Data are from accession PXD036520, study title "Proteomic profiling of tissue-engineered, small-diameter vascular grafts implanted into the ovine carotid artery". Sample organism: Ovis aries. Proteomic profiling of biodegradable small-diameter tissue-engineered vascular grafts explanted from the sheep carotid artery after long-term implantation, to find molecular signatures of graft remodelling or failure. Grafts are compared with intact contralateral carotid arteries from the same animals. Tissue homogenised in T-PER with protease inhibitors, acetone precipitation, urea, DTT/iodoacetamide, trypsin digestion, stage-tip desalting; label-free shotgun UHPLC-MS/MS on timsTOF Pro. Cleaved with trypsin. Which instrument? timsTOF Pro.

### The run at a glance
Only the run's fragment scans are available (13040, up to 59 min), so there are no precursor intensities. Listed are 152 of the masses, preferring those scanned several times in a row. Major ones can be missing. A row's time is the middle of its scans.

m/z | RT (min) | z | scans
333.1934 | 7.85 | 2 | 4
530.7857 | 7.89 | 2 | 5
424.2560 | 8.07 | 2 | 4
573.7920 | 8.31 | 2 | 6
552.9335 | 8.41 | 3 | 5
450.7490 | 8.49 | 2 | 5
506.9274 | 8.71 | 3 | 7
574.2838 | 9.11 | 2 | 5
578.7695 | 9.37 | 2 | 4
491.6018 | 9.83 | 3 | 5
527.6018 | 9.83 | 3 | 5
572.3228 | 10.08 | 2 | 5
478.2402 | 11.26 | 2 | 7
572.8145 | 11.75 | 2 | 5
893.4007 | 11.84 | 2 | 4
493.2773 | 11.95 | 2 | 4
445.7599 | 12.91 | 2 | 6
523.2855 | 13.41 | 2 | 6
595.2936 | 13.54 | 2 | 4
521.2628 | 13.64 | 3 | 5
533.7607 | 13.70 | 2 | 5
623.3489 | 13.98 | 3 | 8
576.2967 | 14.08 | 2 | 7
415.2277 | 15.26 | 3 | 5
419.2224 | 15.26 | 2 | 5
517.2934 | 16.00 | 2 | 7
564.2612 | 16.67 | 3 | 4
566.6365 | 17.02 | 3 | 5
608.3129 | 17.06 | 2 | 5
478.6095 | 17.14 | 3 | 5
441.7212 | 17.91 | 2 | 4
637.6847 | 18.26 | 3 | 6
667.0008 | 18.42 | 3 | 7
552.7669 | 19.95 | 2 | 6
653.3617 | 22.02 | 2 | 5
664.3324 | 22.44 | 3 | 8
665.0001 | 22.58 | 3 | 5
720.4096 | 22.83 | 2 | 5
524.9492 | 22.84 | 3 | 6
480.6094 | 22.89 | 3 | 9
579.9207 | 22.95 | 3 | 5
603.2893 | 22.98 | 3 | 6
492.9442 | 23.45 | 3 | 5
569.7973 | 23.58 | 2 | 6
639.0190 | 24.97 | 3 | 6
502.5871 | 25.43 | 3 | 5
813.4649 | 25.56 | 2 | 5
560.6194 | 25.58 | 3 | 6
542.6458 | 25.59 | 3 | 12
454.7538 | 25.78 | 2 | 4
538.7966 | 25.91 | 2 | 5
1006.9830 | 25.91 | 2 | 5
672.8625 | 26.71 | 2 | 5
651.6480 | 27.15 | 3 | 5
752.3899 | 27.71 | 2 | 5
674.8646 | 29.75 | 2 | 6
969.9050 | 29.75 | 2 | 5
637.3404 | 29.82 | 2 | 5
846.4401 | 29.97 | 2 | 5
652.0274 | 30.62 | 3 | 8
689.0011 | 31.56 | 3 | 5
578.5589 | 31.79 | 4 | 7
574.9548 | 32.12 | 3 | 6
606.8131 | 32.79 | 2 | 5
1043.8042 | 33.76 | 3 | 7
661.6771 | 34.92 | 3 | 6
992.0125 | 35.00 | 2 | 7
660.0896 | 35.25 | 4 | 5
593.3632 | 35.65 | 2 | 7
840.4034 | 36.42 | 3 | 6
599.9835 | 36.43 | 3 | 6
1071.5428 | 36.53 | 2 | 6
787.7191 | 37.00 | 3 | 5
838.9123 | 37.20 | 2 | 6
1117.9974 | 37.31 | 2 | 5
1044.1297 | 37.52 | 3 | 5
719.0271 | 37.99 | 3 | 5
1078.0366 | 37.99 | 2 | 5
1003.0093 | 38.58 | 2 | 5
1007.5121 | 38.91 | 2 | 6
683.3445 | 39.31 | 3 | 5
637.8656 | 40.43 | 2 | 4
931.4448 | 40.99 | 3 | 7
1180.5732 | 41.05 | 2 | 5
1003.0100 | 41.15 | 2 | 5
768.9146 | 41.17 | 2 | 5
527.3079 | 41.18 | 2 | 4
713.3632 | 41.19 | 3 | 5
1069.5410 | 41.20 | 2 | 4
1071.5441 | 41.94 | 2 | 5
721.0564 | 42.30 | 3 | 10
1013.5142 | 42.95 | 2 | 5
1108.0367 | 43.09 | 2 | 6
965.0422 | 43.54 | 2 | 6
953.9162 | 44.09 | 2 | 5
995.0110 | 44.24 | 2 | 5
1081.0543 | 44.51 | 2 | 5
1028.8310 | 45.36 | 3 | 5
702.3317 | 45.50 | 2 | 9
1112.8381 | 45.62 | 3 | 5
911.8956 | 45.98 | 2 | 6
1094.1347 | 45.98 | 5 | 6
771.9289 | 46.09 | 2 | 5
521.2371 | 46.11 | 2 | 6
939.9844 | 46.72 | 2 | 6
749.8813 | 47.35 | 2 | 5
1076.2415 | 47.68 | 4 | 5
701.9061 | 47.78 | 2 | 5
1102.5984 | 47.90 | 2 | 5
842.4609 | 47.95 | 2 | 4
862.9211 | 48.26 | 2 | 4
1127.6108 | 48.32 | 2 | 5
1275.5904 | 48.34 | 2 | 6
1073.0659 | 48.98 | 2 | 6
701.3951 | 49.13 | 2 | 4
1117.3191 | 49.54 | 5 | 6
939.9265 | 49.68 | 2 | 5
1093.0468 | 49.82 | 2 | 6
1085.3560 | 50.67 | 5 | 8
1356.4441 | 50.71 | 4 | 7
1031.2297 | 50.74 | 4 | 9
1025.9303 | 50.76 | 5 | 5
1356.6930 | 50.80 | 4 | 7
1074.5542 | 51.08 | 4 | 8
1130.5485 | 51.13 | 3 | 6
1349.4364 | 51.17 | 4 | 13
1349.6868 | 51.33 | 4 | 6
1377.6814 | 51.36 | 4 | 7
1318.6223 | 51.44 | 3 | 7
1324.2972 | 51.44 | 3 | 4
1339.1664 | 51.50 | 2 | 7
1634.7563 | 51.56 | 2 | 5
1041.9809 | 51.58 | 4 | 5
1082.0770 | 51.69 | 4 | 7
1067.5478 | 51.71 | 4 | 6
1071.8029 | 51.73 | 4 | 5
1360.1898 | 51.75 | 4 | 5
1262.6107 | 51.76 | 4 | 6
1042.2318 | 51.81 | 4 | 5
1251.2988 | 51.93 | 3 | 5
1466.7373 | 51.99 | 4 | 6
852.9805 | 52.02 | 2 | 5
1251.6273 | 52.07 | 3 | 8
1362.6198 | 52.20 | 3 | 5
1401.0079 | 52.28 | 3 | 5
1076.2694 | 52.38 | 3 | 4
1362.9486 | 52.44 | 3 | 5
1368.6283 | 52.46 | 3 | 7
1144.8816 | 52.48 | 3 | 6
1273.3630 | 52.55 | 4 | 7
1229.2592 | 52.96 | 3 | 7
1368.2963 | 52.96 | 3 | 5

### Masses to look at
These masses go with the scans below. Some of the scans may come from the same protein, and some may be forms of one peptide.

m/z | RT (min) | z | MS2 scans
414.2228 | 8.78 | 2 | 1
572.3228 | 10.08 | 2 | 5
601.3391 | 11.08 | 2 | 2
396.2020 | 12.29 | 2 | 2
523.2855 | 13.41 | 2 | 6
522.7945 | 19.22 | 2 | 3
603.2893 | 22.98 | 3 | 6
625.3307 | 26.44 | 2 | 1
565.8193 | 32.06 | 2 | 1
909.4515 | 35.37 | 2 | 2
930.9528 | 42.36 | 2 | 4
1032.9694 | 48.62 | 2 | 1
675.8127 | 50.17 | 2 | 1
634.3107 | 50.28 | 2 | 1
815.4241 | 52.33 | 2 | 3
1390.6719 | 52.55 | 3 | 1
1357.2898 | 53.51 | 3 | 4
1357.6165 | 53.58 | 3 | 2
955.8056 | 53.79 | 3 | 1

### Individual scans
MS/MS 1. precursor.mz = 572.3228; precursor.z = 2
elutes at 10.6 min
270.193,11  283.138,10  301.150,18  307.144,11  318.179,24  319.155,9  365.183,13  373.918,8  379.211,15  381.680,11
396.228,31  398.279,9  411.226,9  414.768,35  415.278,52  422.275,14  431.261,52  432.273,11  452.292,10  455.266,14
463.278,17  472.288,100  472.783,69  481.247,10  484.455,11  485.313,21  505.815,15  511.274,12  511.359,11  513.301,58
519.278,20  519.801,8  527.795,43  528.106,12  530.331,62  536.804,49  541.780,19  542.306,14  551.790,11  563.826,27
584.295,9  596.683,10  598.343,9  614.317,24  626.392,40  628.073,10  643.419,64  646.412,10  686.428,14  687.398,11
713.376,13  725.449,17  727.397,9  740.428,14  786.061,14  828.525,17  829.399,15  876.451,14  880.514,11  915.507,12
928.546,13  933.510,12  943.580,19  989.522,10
Possible sequences: no confident match

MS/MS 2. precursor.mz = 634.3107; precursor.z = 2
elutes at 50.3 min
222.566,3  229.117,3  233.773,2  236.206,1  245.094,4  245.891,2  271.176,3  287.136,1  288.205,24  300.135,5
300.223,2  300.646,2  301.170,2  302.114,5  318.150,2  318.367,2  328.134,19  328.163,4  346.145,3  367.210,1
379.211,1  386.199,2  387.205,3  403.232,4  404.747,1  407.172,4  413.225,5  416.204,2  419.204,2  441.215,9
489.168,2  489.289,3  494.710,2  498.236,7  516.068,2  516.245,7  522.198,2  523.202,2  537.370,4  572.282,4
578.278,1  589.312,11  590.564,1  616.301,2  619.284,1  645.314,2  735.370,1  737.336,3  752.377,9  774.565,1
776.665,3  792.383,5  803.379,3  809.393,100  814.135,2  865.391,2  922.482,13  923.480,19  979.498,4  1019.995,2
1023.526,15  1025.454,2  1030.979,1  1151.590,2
Possible sequences:
1. [Acetyl]-AMTLGYWDLR (99%)
Peak annotations: 288.205 -> y2 +LR | 403.232 -> y3 +D | 589.312 -> y4 +W | 752.377 -> y5 +Y | 809.393 -> y6 +G | 922.482 -> y7 +L | 1023.526 -> y8 +T | 245.094 -> b2 +[Acetyl]-AM | 346.145 -> b3 +T | 516.245 -> b5 +LG | 865.391 -> b7 +YW | 271.176 -> y2-NH3 | 572.282 -> y4-NH3 | 328.134 -> b3-H2O | 441.215 -> b4-H2O | 498.236 -> b5-H2O | 318.150 -> a3 | 229.117 -> int DL | 302.114 -> int WD | 407.172 -> int GYW | 522.198 -> int GYWD

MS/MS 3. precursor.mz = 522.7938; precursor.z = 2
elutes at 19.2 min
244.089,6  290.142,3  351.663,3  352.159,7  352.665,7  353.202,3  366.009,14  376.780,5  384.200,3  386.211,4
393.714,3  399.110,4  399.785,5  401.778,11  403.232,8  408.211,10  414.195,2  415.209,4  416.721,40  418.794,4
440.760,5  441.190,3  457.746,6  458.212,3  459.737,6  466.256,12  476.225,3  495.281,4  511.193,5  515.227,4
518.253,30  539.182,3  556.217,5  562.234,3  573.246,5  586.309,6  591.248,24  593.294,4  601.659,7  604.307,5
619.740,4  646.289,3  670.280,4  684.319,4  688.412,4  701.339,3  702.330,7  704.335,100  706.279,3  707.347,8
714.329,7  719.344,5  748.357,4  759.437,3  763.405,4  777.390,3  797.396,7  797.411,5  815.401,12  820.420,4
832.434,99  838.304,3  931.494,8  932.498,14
Possible sequences:
1. IVKWDRDL (99%)
Peak annotations: 403.232 -> y3 +RDL | 518.253 -> y4 +D | 704.335 -> y5 +W | 352.665 -> y5 2+ | 832.434 -> y6 +K | 416.721 -> y6 2+ | 931.494 -> y7 +V | 466.256 -> y7 2+ | 815.401 -> y6-NH3 | 408.211 -> y6-NH3 2+ | 457.746 -> y7-NH3 2+ | 458.212 -> int WDR | 573.246 -> int WDRD | 586.309 -> int KWDR

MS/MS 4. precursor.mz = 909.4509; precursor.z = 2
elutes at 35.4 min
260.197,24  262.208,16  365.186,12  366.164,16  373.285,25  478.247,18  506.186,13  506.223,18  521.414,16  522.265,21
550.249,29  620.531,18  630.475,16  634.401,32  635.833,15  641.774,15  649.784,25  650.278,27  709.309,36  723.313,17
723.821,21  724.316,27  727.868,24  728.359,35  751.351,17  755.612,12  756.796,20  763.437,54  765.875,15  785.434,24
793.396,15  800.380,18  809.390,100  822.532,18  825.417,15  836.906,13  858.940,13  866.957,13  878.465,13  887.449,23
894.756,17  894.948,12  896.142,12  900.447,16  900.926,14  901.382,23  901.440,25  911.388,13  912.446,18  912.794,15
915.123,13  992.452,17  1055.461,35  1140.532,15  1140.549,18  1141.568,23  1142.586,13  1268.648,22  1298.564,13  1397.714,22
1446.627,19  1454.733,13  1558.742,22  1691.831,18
Possible sequences:
1. SIYGEKFDDENFILK (99%)
Peak annotations: 260.197 -> y2 +LK | 373.285 -> y3 +I | 634.401 -> y5 +NF | 763.437 -> y6 +E | 878.465 -> y7 +D | 1140.549 -> y9 +FD | 1268.648 -> y10 +K | 1397.714 -> y11 +E | 1454.733 -> y12 +G | 727.868 -> y12 2+ | 809.390 -> y13 2+ +Y | 550.249 -> b5 | 825.417 -> b7 +KF | 1055.461 -> b9 +DD | 1298.564 -> b11 +EN | 649.784 -> b11 2+ | 723.313 -> b12 2+ +F | 800.380 -> y13-H2O 2+ | 900.447 -> parent-H2O 2+ | 900.926 -> parent-NH3 2+ | 506.186 -> int DENF | 506.223 -> int KFDD | 723.821 -> b12 2+ M+1

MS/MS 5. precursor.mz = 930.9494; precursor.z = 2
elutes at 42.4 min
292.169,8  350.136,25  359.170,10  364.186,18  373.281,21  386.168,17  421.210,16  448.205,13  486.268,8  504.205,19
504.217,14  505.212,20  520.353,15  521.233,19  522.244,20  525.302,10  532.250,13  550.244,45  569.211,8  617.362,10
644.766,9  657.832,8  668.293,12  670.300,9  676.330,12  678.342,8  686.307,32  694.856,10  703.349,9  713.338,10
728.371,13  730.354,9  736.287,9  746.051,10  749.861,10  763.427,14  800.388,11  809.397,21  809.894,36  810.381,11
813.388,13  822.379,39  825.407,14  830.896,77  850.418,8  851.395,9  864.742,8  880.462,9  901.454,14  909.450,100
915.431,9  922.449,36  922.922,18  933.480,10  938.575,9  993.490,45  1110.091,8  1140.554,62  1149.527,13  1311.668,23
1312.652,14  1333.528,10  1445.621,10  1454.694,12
Compared with scan 4, the neutral mass is about 43.00 Da heavier. The peaks in common include scan 4's b5, y3, y6 and y9. Shifted by that mass, divided by the ion's charge: that scan's y10 to 1311.668, y13 2+ to 830.896.
Possible sequences:
1. SIYGEK[Carbamyl]FDDENFILK (90%)
Peak annotations: 373.281 -> y3 +ILK | 520.353 -> y4 +F | 763.427 -> y6 +EN | 993.490 -> y8 +DD | 1140.554 -> y9 +F | 1311.668 -> y10 +K[Carbamyl] | 830.896 -> y13 2+ +YGE | 364.186 -> b3 +SIY | 421.210 -> b4 +G | 550.244 -> b5 +E | 617.362 -> y5-NH3 | 822.379 -> y13-NH3 2+ | 532.250 -> b5-H2O | 703.349 -> b6-H2O | 850.418 -> b7-H2O | 851.395 -> b7-NH3 | 922.449 -> parent-NH3 2+ | 350.136 -> int YGE | 521.233 -> int YGEK[Carbamyl]

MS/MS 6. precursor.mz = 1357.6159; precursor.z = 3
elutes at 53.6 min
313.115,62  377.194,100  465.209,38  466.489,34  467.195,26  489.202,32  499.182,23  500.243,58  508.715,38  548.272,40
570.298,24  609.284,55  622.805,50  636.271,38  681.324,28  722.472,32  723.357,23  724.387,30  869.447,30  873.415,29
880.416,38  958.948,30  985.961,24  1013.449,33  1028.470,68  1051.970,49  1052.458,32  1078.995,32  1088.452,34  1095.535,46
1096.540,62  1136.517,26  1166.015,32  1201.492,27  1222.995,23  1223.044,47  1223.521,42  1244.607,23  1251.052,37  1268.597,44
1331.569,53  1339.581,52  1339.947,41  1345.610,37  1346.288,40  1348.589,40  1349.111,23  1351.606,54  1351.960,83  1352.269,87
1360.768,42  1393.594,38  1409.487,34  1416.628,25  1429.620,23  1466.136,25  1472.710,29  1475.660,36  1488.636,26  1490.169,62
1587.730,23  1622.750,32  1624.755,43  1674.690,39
Possible sequences:
1. SLGQNPTEAELQDMINEVDADGN[Deamidated]GTIDFPEFLTMMAR (30%)
2. SLGQNPTEAELQDMIN[Deamidated]EVDADGNGTIDFPEFLTMMAR (15%)
Same sequence; the site is what is uncertain.
Peak annotations for the first candidate: 377.194 -> y3 +MAR | 609.284 -> y5 +TM | 869.447 -> y7 +FL | 1095.535 -> y9 +PE | 548.272 -> y9 2+ | 1466.136 -> y26 2+ | 1622.750 -> y29 2+ +AEL | 500.243 -> b5 | 1268.597 -> b12 | 1393.594 -> y25-NH3 2+ | 681.324 -> b7-NH3 | 880.416 -> b9-H2O | 1351.606 -> parent-H2O 3+ | 1351.960 -> parent-NH3 3+ | 1096.540 -> y9 M+1

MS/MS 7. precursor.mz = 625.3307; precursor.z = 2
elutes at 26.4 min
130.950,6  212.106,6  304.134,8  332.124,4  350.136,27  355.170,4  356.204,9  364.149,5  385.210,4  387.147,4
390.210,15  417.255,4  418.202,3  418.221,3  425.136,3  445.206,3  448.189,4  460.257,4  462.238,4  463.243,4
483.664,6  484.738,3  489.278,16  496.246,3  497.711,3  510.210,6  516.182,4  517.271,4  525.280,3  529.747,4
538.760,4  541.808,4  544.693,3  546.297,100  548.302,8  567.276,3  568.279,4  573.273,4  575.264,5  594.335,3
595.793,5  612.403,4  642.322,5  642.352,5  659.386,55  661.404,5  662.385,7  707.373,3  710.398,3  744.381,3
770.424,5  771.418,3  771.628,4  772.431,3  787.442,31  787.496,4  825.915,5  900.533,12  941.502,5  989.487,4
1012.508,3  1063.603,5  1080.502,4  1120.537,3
Possible sequences:
1. EGYLQIGVNTR (70%)
2. EGYIQIGVNTR (25%)
These differ only by I and L, which have the same mass.
Peak annotations for the first candidate: 390.210 -> y3 +NTR | 489.278 -> y4 +V | 546.297 -> y5 +G | 659.386 -> y6 +I | 787.442 -> y7 +Q | 900.533 -> y8 +L | 1063.603 -> y9 +Y | 350.136 -> b3 +EGY | 642.352 -> y6-NH3 | 770.424 -> y7-NH3 | 332.124 -> b3-H2O | 445.206 -> b4-H2O | 573.273 -> b5-H2O | 462.238 -> int GYLQ

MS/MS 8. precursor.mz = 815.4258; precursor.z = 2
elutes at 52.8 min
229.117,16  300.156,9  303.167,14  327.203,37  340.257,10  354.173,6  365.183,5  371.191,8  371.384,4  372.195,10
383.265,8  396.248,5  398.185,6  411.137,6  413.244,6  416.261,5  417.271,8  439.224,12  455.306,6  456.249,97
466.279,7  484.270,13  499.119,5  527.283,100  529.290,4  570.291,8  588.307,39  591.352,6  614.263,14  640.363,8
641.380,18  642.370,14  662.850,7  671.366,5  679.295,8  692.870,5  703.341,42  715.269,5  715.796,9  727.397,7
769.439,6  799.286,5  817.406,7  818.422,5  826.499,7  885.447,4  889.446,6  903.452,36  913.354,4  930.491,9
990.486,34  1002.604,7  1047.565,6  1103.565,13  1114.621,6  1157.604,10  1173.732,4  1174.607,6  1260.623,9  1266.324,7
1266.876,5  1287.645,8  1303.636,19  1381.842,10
Possible sequences:
1. [Carbamyl]-LAVEALSSLDGDLAGR (90%)
Peak annotations: 416.261 -> y4 | 588.307 -> y6 +GD | 703.341 -> y7 +D | 903.452 -> y9 +SL | 990.486 -> y10 +S | 1103.565 -> y11 +L | 1174.607 -> y12 +A | 1303.636 -> y13 +E | 327.203 -> b3 +[Carbamyl]-LAV | 456.249 -> b4 +E | 527.283 -> b5 +A | 640.363 -> b6 +L | 727.397 -> b7 +S | 570.291 -> y6-H2O | 885.447 -> y9-H2O | 229.117 -> int VE | 300.156 -> int AVE | 371.191 -> int AVEA

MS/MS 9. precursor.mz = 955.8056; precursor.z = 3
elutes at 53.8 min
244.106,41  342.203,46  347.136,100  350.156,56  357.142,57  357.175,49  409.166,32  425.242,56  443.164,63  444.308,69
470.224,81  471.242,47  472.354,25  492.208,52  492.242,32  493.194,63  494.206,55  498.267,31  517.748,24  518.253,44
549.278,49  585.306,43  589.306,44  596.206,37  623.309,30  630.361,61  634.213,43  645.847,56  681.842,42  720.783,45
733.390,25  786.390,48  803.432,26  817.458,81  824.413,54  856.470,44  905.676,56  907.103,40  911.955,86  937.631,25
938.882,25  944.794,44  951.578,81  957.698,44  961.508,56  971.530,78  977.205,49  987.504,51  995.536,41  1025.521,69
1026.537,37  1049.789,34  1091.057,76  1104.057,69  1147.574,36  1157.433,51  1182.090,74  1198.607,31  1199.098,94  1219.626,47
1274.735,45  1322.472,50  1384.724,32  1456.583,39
Possible sequences:
1. [Acetyl]-ADQLSQMESSIETIINIFHQYSIR (50%)
Peak annotations: 589.306 -> y9 2+ | 645.847 -> y10 2+ +I | 1025.521 -> y17 2+ | 1091.057 -> y18 2+ +M | 1198.607 -> y20 2+ +SQ | 357.142 -> b3 +[Acetyl]-ADQ | 470.224 -> b4 +L | 786.390 -> y6-NH3

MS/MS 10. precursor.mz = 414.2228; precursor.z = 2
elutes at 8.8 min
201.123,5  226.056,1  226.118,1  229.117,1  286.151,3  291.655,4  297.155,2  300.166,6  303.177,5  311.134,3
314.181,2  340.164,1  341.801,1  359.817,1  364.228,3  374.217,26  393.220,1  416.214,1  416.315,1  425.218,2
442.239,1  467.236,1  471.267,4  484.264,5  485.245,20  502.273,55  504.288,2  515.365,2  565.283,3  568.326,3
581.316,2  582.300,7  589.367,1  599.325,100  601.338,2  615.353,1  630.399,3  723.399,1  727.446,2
Possible sequences:
1. DLPQAQR (98%)
Peak annotations: 303.177 -> y2 +QR | 374.217 -> y3 +A | 502.273 -> y4 +Q | 599.325 -> y5 +P | 300.166 -> y5 2+ | 229.117 -> b2 +DL | 286.151 -> y2-NH3 | 484.264 -> y4-H2O | 485.245 -> y4-NH3 | 582.300 -> y5-NH3 | 291.655 -> y5-NH3 2+ | 201.123 -> a2 | 226.118 -> int PQ | 297.155 -> int PQA

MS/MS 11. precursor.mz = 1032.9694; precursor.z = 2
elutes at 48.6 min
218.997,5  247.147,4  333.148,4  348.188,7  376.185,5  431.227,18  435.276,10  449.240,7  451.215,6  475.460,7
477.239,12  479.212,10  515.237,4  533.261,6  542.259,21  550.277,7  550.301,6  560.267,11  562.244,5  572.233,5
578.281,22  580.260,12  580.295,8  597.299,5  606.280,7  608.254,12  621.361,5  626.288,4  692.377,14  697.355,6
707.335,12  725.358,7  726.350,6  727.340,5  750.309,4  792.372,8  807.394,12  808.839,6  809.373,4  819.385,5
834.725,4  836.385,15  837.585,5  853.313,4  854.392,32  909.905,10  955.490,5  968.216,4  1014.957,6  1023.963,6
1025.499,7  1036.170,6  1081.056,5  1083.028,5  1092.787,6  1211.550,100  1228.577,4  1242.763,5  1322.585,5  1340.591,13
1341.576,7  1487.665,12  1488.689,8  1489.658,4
Possible sequences:
1. FVTTEFEPC[Carbamidomethyl]FDAADFIR (99%)
Peak annotations: 435.276 -> y3 +FIR | 550.301 -> y4 +D | 692.377 -> y6 +AA | 807.394 -> y7 +D | 1211.550 -> y10 +PC[Carbamidomethyl]F | 606.280 -> y10 2+ | 1340.591 -> y11 +E | 1487.665 -> y12 +F | 909.905 -> y15 2+ +TTE | 247.147 -> b2 +FV | 348.188 -> b3 +T | 449.240 -> b4 +T | 578.281 -> b5 +E | 725.358 -> b6 +F | 854.392 -> b7 +E | 533.261 -> y4-NH3 | 1322.585 -> y11-H2O | 431.227 -> b4-H2O | 560.267 -> b5-H2O | 707.335 -> b6-H2O | 836.385 -> b7-H2O | 697.355 -> a6 | 1023.963 -> parent-H2O 2+ | 376.185 -> int DFI | 479.212 -> int TTEF

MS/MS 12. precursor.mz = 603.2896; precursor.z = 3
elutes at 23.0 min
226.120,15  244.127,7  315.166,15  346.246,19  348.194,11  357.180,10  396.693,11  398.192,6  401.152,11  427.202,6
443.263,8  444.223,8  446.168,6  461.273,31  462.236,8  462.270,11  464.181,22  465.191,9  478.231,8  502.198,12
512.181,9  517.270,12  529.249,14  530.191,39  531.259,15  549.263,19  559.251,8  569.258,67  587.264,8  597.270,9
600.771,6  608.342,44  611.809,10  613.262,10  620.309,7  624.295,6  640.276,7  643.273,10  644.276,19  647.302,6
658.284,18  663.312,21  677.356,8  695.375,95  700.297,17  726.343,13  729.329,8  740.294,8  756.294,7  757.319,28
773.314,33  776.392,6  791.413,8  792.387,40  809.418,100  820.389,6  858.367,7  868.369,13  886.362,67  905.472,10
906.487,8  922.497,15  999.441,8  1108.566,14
Possible sequences: no confident match

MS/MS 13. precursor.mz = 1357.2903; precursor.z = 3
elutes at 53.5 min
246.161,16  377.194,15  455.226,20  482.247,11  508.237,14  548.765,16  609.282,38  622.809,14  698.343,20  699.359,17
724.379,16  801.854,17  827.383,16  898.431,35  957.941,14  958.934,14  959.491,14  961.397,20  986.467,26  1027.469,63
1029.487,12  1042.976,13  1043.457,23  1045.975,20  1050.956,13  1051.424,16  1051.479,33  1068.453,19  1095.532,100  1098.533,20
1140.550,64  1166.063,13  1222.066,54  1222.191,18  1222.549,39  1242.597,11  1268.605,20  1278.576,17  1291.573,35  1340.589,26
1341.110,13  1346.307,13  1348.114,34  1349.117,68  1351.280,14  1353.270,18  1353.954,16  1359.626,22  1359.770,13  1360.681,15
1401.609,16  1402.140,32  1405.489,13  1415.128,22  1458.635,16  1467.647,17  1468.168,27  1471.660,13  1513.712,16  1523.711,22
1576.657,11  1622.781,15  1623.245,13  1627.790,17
Possible sequences:
1. SLGQNPTEAELQDMINEVDADGNGTIDFPEFLTMMAR (90%)
Peak annotations: 377.194 -> y3 +MAR | 508.237 -> y4 +M | 609.282 -> y5 +T | 1095.532 -> y9 | 1242.597 -> y10 +F | 957.941 -> y17 2+ | 1050.956 -> y19 2+ +DA | 1222.066 -> y22 2+ +NEV | 1278.576 -> y23 2+ +I | 1401.609 -> y25 2+ +DM | 698.343 -> b7 | 827.383 -> b8 +E | 898.431 -> b9 +A | 1027.469 -> b10 +E | 1140.550 -> b11 +L | 1268.605 -> b12 +Q | 1627.790 -> b15 +DMI | 1340.589 -> y11-NH3 | 1513.712 -> y27-NH3 2+ | 1351.280 -> parent-H2O 3+

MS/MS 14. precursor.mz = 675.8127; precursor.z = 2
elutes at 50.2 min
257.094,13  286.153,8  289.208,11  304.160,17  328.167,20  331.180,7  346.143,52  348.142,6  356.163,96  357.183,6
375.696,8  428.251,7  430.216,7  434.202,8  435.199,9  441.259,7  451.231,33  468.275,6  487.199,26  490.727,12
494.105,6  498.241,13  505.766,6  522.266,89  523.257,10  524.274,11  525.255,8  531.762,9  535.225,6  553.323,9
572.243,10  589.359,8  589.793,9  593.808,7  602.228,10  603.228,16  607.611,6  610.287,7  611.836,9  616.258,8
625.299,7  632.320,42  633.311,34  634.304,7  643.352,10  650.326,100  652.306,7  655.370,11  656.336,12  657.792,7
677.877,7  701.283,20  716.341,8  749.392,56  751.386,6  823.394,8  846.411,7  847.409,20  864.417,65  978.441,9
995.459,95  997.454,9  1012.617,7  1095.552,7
Possible sequences:
1. C[Pyro-carbamidomethyl]LVMDVQAFER (75%)
Peak annotations: 304.160 -> y2 +ER | 451.231 -> y3 +F | 522.266 -> y4 +A | 650.326 -> y5 +Q | 749.392 -> y6 +V | 864.417 -> y7 +D | 995.459 -> y8 +M | 498.241 -> y8 2+ | 257.094 -> b2 +C[Pyro-carbamidomethyl]L | 356.163 -> b3 +V | 487.199 -> b4 +M | 602.228 -> b5 +D | 286.153 -> y2-H2O | 434.202 -> y3-NH3 | 632.320 -> y5-H2O | 846.411 -> y7-H2O | 978.441 -> y8-NH3 | 328.167 -> a3 | 346.143 -> int VMD

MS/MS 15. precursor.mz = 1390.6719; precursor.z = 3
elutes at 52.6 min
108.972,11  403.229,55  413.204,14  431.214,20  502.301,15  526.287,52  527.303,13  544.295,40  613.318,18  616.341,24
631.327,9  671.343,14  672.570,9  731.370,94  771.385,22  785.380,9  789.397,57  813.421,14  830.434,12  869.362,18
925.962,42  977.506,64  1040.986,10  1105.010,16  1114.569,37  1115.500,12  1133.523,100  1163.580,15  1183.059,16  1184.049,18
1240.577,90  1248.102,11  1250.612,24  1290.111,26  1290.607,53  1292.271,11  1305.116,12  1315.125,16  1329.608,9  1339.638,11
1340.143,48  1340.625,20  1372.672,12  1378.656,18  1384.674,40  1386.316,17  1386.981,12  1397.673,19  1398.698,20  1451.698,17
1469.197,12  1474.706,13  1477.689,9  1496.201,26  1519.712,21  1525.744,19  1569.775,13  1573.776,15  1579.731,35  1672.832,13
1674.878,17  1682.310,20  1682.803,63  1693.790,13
Possible sequences:
1. GAKWTTAPKPTMADELYDQDYPIHSVEDRHELAAQGK picked at isotope +1 (45%)
2. LPGFAFNNQFIQISTRLPSEYVYGFGEM[Oxidation]EHTTFRR picked at isotope +1 (5%)
The fragments do not clearly separate these candidates.
Peak annotations for the first candidate: 403.229 -> y4 | 544.295 -> b5 | 813.421 -> b8 +TAP | 671.343 -> b13 2+ | 1240.577 -> b22 2+ | 1672.832 -> y15-NH3 | 526.287 -> b5-H2O | 1183.059 -> b21-H2O 2+ | 1384.674 -> parent-NH3 3+

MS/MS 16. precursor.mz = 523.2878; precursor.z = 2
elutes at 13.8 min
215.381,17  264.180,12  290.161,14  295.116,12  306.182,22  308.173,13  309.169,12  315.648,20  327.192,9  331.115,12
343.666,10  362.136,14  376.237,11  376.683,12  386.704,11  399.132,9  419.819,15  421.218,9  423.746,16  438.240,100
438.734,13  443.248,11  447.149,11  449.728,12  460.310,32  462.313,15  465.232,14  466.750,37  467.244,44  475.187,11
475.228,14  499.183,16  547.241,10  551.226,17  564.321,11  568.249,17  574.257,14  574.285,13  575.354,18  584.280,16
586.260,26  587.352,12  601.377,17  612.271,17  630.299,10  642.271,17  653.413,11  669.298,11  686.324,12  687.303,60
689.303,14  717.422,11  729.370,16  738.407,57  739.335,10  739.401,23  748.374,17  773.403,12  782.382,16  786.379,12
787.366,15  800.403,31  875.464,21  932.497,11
Possible sequences:
1. LGHYDTLVK (99%)
Peak annotations: 460.310 -> y4 | 575.354 -> y5 +D | 738.407 -> y6 +Y | 875.464 -> y7 +H | 438.240 -> y7 2+ | 932.497 -> y8 +G | 466.750 -> y8 2+ | 308.173 -> b3 +LGH | 586.260 -> b5 +YD | 687.303 -> b6 +T | 800.403 -> b7 +L | 290.161 -> b3-H2O | 568.249 -> b5-H2O | 669.298 -> b6-H2O | 782.382 -> b7-H2O

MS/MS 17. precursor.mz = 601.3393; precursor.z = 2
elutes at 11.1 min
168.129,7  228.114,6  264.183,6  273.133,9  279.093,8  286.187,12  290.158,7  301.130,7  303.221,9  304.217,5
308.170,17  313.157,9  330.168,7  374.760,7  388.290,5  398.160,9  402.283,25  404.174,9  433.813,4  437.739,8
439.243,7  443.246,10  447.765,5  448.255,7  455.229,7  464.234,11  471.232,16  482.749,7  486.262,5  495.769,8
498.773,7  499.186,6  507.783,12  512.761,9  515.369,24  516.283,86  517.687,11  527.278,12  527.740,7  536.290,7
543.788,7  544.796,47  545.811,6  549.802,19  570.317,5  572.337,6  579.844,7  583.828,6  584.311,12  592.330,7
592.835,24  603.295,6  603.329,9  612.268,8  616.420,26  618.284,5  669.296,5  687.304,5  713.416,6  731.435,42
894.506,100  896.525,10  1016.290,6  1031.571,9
Relative to scan 16, the neutral mass is about 156.10 Da heavier. The peaks in common include that scan's b3 and b6. Shifted by that mass, divided by the ion's charge: that scan's y4 to 616.420 (y5 here), y6 to 894.506 (y7 here), y7 to 1031.571 (y8 here), y7 2+ to 516.283 (y8 2+ here), y8 2+ to 544.796 (y9 2+ here).
Possible sequences:
1. LGHYDTLVKR (99%)
Peak annotations: 402.283 -> y3 +VKR | 515.369 -> y4 +L | 616.420 -> y5 +T | 731.435 -> y6 +D | 894.506 -> y7 +Y | 1031.571 -> y8 +H | 516.283 -> y8 2+ | 544.796 -> y9 2+ +G | 308.170 -> b3 +LGH | 471.232 -> b4 +Y | 687.304 -> b6 +DT | 286.187 -> y2-NH3 | 713.416 -> y6-H2O | 439.243 -> y7-NH3 2+ | 536.290 -> y9-NH3 2+ | 290.158 -> b3-H2O | 669.296 -> b6-H2O | 592.330 -> parent-H2O 2+ | 592.835 -> parent-NH3 2+ | 273.133 -> int HY-CO | 301.130 -> int HY | 330.168 -> int DTL

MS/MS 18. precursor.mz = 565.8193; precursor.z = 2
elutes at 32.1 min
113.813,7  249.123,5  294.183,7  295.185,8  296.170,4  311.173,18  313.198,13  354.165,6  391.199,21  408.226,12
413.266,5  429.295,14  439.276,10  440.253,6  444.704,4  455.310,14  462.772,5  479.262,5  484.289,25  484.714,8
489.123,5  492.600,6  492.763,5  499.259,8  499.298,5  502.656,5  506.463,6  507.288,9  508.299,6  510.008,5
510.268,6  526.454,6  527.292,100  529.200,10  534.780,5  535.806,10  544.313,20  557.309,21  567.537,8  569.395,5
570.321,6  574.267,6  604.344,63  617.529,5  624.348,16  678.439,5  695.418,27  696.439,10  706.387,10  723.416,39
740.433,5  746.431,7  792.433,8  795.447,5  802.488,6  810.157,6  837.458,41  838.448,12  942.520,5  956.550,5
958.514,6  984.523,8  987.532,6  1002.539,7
Possible sequences: unknown

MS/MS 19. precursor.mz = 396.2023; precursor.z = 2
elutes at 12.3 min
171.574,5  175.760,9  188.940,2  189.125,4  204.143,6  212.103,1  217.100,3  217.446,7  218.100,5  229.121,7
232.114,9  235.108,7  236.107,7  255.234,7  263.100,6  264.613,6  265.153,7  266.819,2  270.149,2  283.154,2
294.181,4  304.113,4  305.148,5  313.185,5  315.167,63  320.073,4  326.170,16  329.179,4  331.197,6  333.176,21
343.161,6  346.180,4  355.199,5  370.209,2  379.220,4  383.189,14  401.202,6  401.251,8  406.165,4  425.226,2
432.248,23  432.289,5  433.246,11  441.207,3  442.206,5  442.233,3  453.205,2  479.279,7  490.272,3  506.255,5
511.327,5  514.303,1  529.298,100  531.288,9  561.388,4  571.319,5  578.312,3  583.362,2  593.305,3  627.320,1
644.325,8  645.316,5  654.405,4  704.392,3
Possible sequences:
1. FDPVEGK (90%)
Peak annotations: 333.176 -> y3 +EGK | 432.248 -> y4 +V | 529.298 -> y5 +P | 265.153 -> y5 2+ | 644.325 -> y6 +D | 263.100 -> b2 +FD | 315.167 -> y3-H2O | 235.108 -> a2 | 326.170 -> int PVE | 383.189 -> int PVEG

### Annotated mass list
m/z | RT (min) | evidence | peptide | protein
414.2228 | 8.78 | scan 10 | DLPQAQR | HPX
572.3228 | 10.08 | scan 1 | no label | -
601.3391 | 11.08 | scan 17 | LGHYDTLVKR | Protein S100 (A0A836D6Y9)
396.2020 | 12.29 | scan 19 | FDPVEGK | HPX
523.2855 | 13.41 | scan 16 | LGHYDTLVK | Protein S100 (A0A836D6Y9)
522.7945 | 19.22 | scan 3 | IVKWDRDL | B2M
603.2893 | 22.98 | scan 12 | no label | -
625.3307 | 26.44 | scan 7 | EGYLQIGVNTR (I or L uncertain) | Uncharacterized protein (A0AC11CA48)
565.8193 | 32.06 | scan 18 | no label | -
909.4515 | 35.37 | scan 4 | SIYGEKFDDENFILK | PPIA
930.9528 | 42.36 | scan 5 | SIYGEK[Carbamyl]FDDENFILK | PPIA
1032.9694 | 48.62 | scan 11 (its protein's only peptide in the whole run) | FVTTEFEPC[Carbamidomethyl]FDAADFIR | GATM (rests on one peptide)
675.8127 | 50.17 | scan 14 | C[Pyro-carbamidomethyl]LVMDVQAFER (uncertain) | cAMP-dependent protein kinase type II-alpha regulatory subunit (A0A6P3YN42), if the peptide is right
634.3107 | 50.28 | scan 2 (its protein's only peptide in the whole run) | [Acetyl]-AMTLGYWDLR | Uncharacterized protein (A0AC11B553) (rests on one peptide)
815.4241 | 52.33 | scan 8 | [Carbamyl]-LAVEALSSLDGDLAGR | CKB
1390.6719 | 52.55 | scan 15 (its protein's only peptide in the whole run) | GAKWTTAPKPTMADELYDQDYPIHSVEDRHELAAQGK picked at isotope +1 (only a guess) | GATM, if the peptide is right (rests on one peptide)
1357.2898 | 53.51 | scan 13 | SLGQNPTEAELQDMINEVDADGNGTIDFPEFLTMMAR | CALM2
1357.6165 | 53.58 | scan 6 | SLGQNPTEAELQDMINEVDADGN[Deamidated]GTIDFPEFLTMMAR (only a guess) | CALM2, if the peptide is right
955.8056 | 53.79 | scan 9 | [Acetyl]-ADQLSQMESSIETIINIFHQYSIR (uncertain) | S100A9, if the peptide is right

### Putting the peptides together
- Scans 10 and 19: 2 peptides of Hemopexin (HPX, A0AC11BH07). These scans cover residues 210-216 and 440-446 of its 459 residues.
- Scans 16 and 17: 2 peptides of Protein S100 (JEQ12_000892, A0A836D6Y9). These scans cover residues 22-31 of its 92 residues.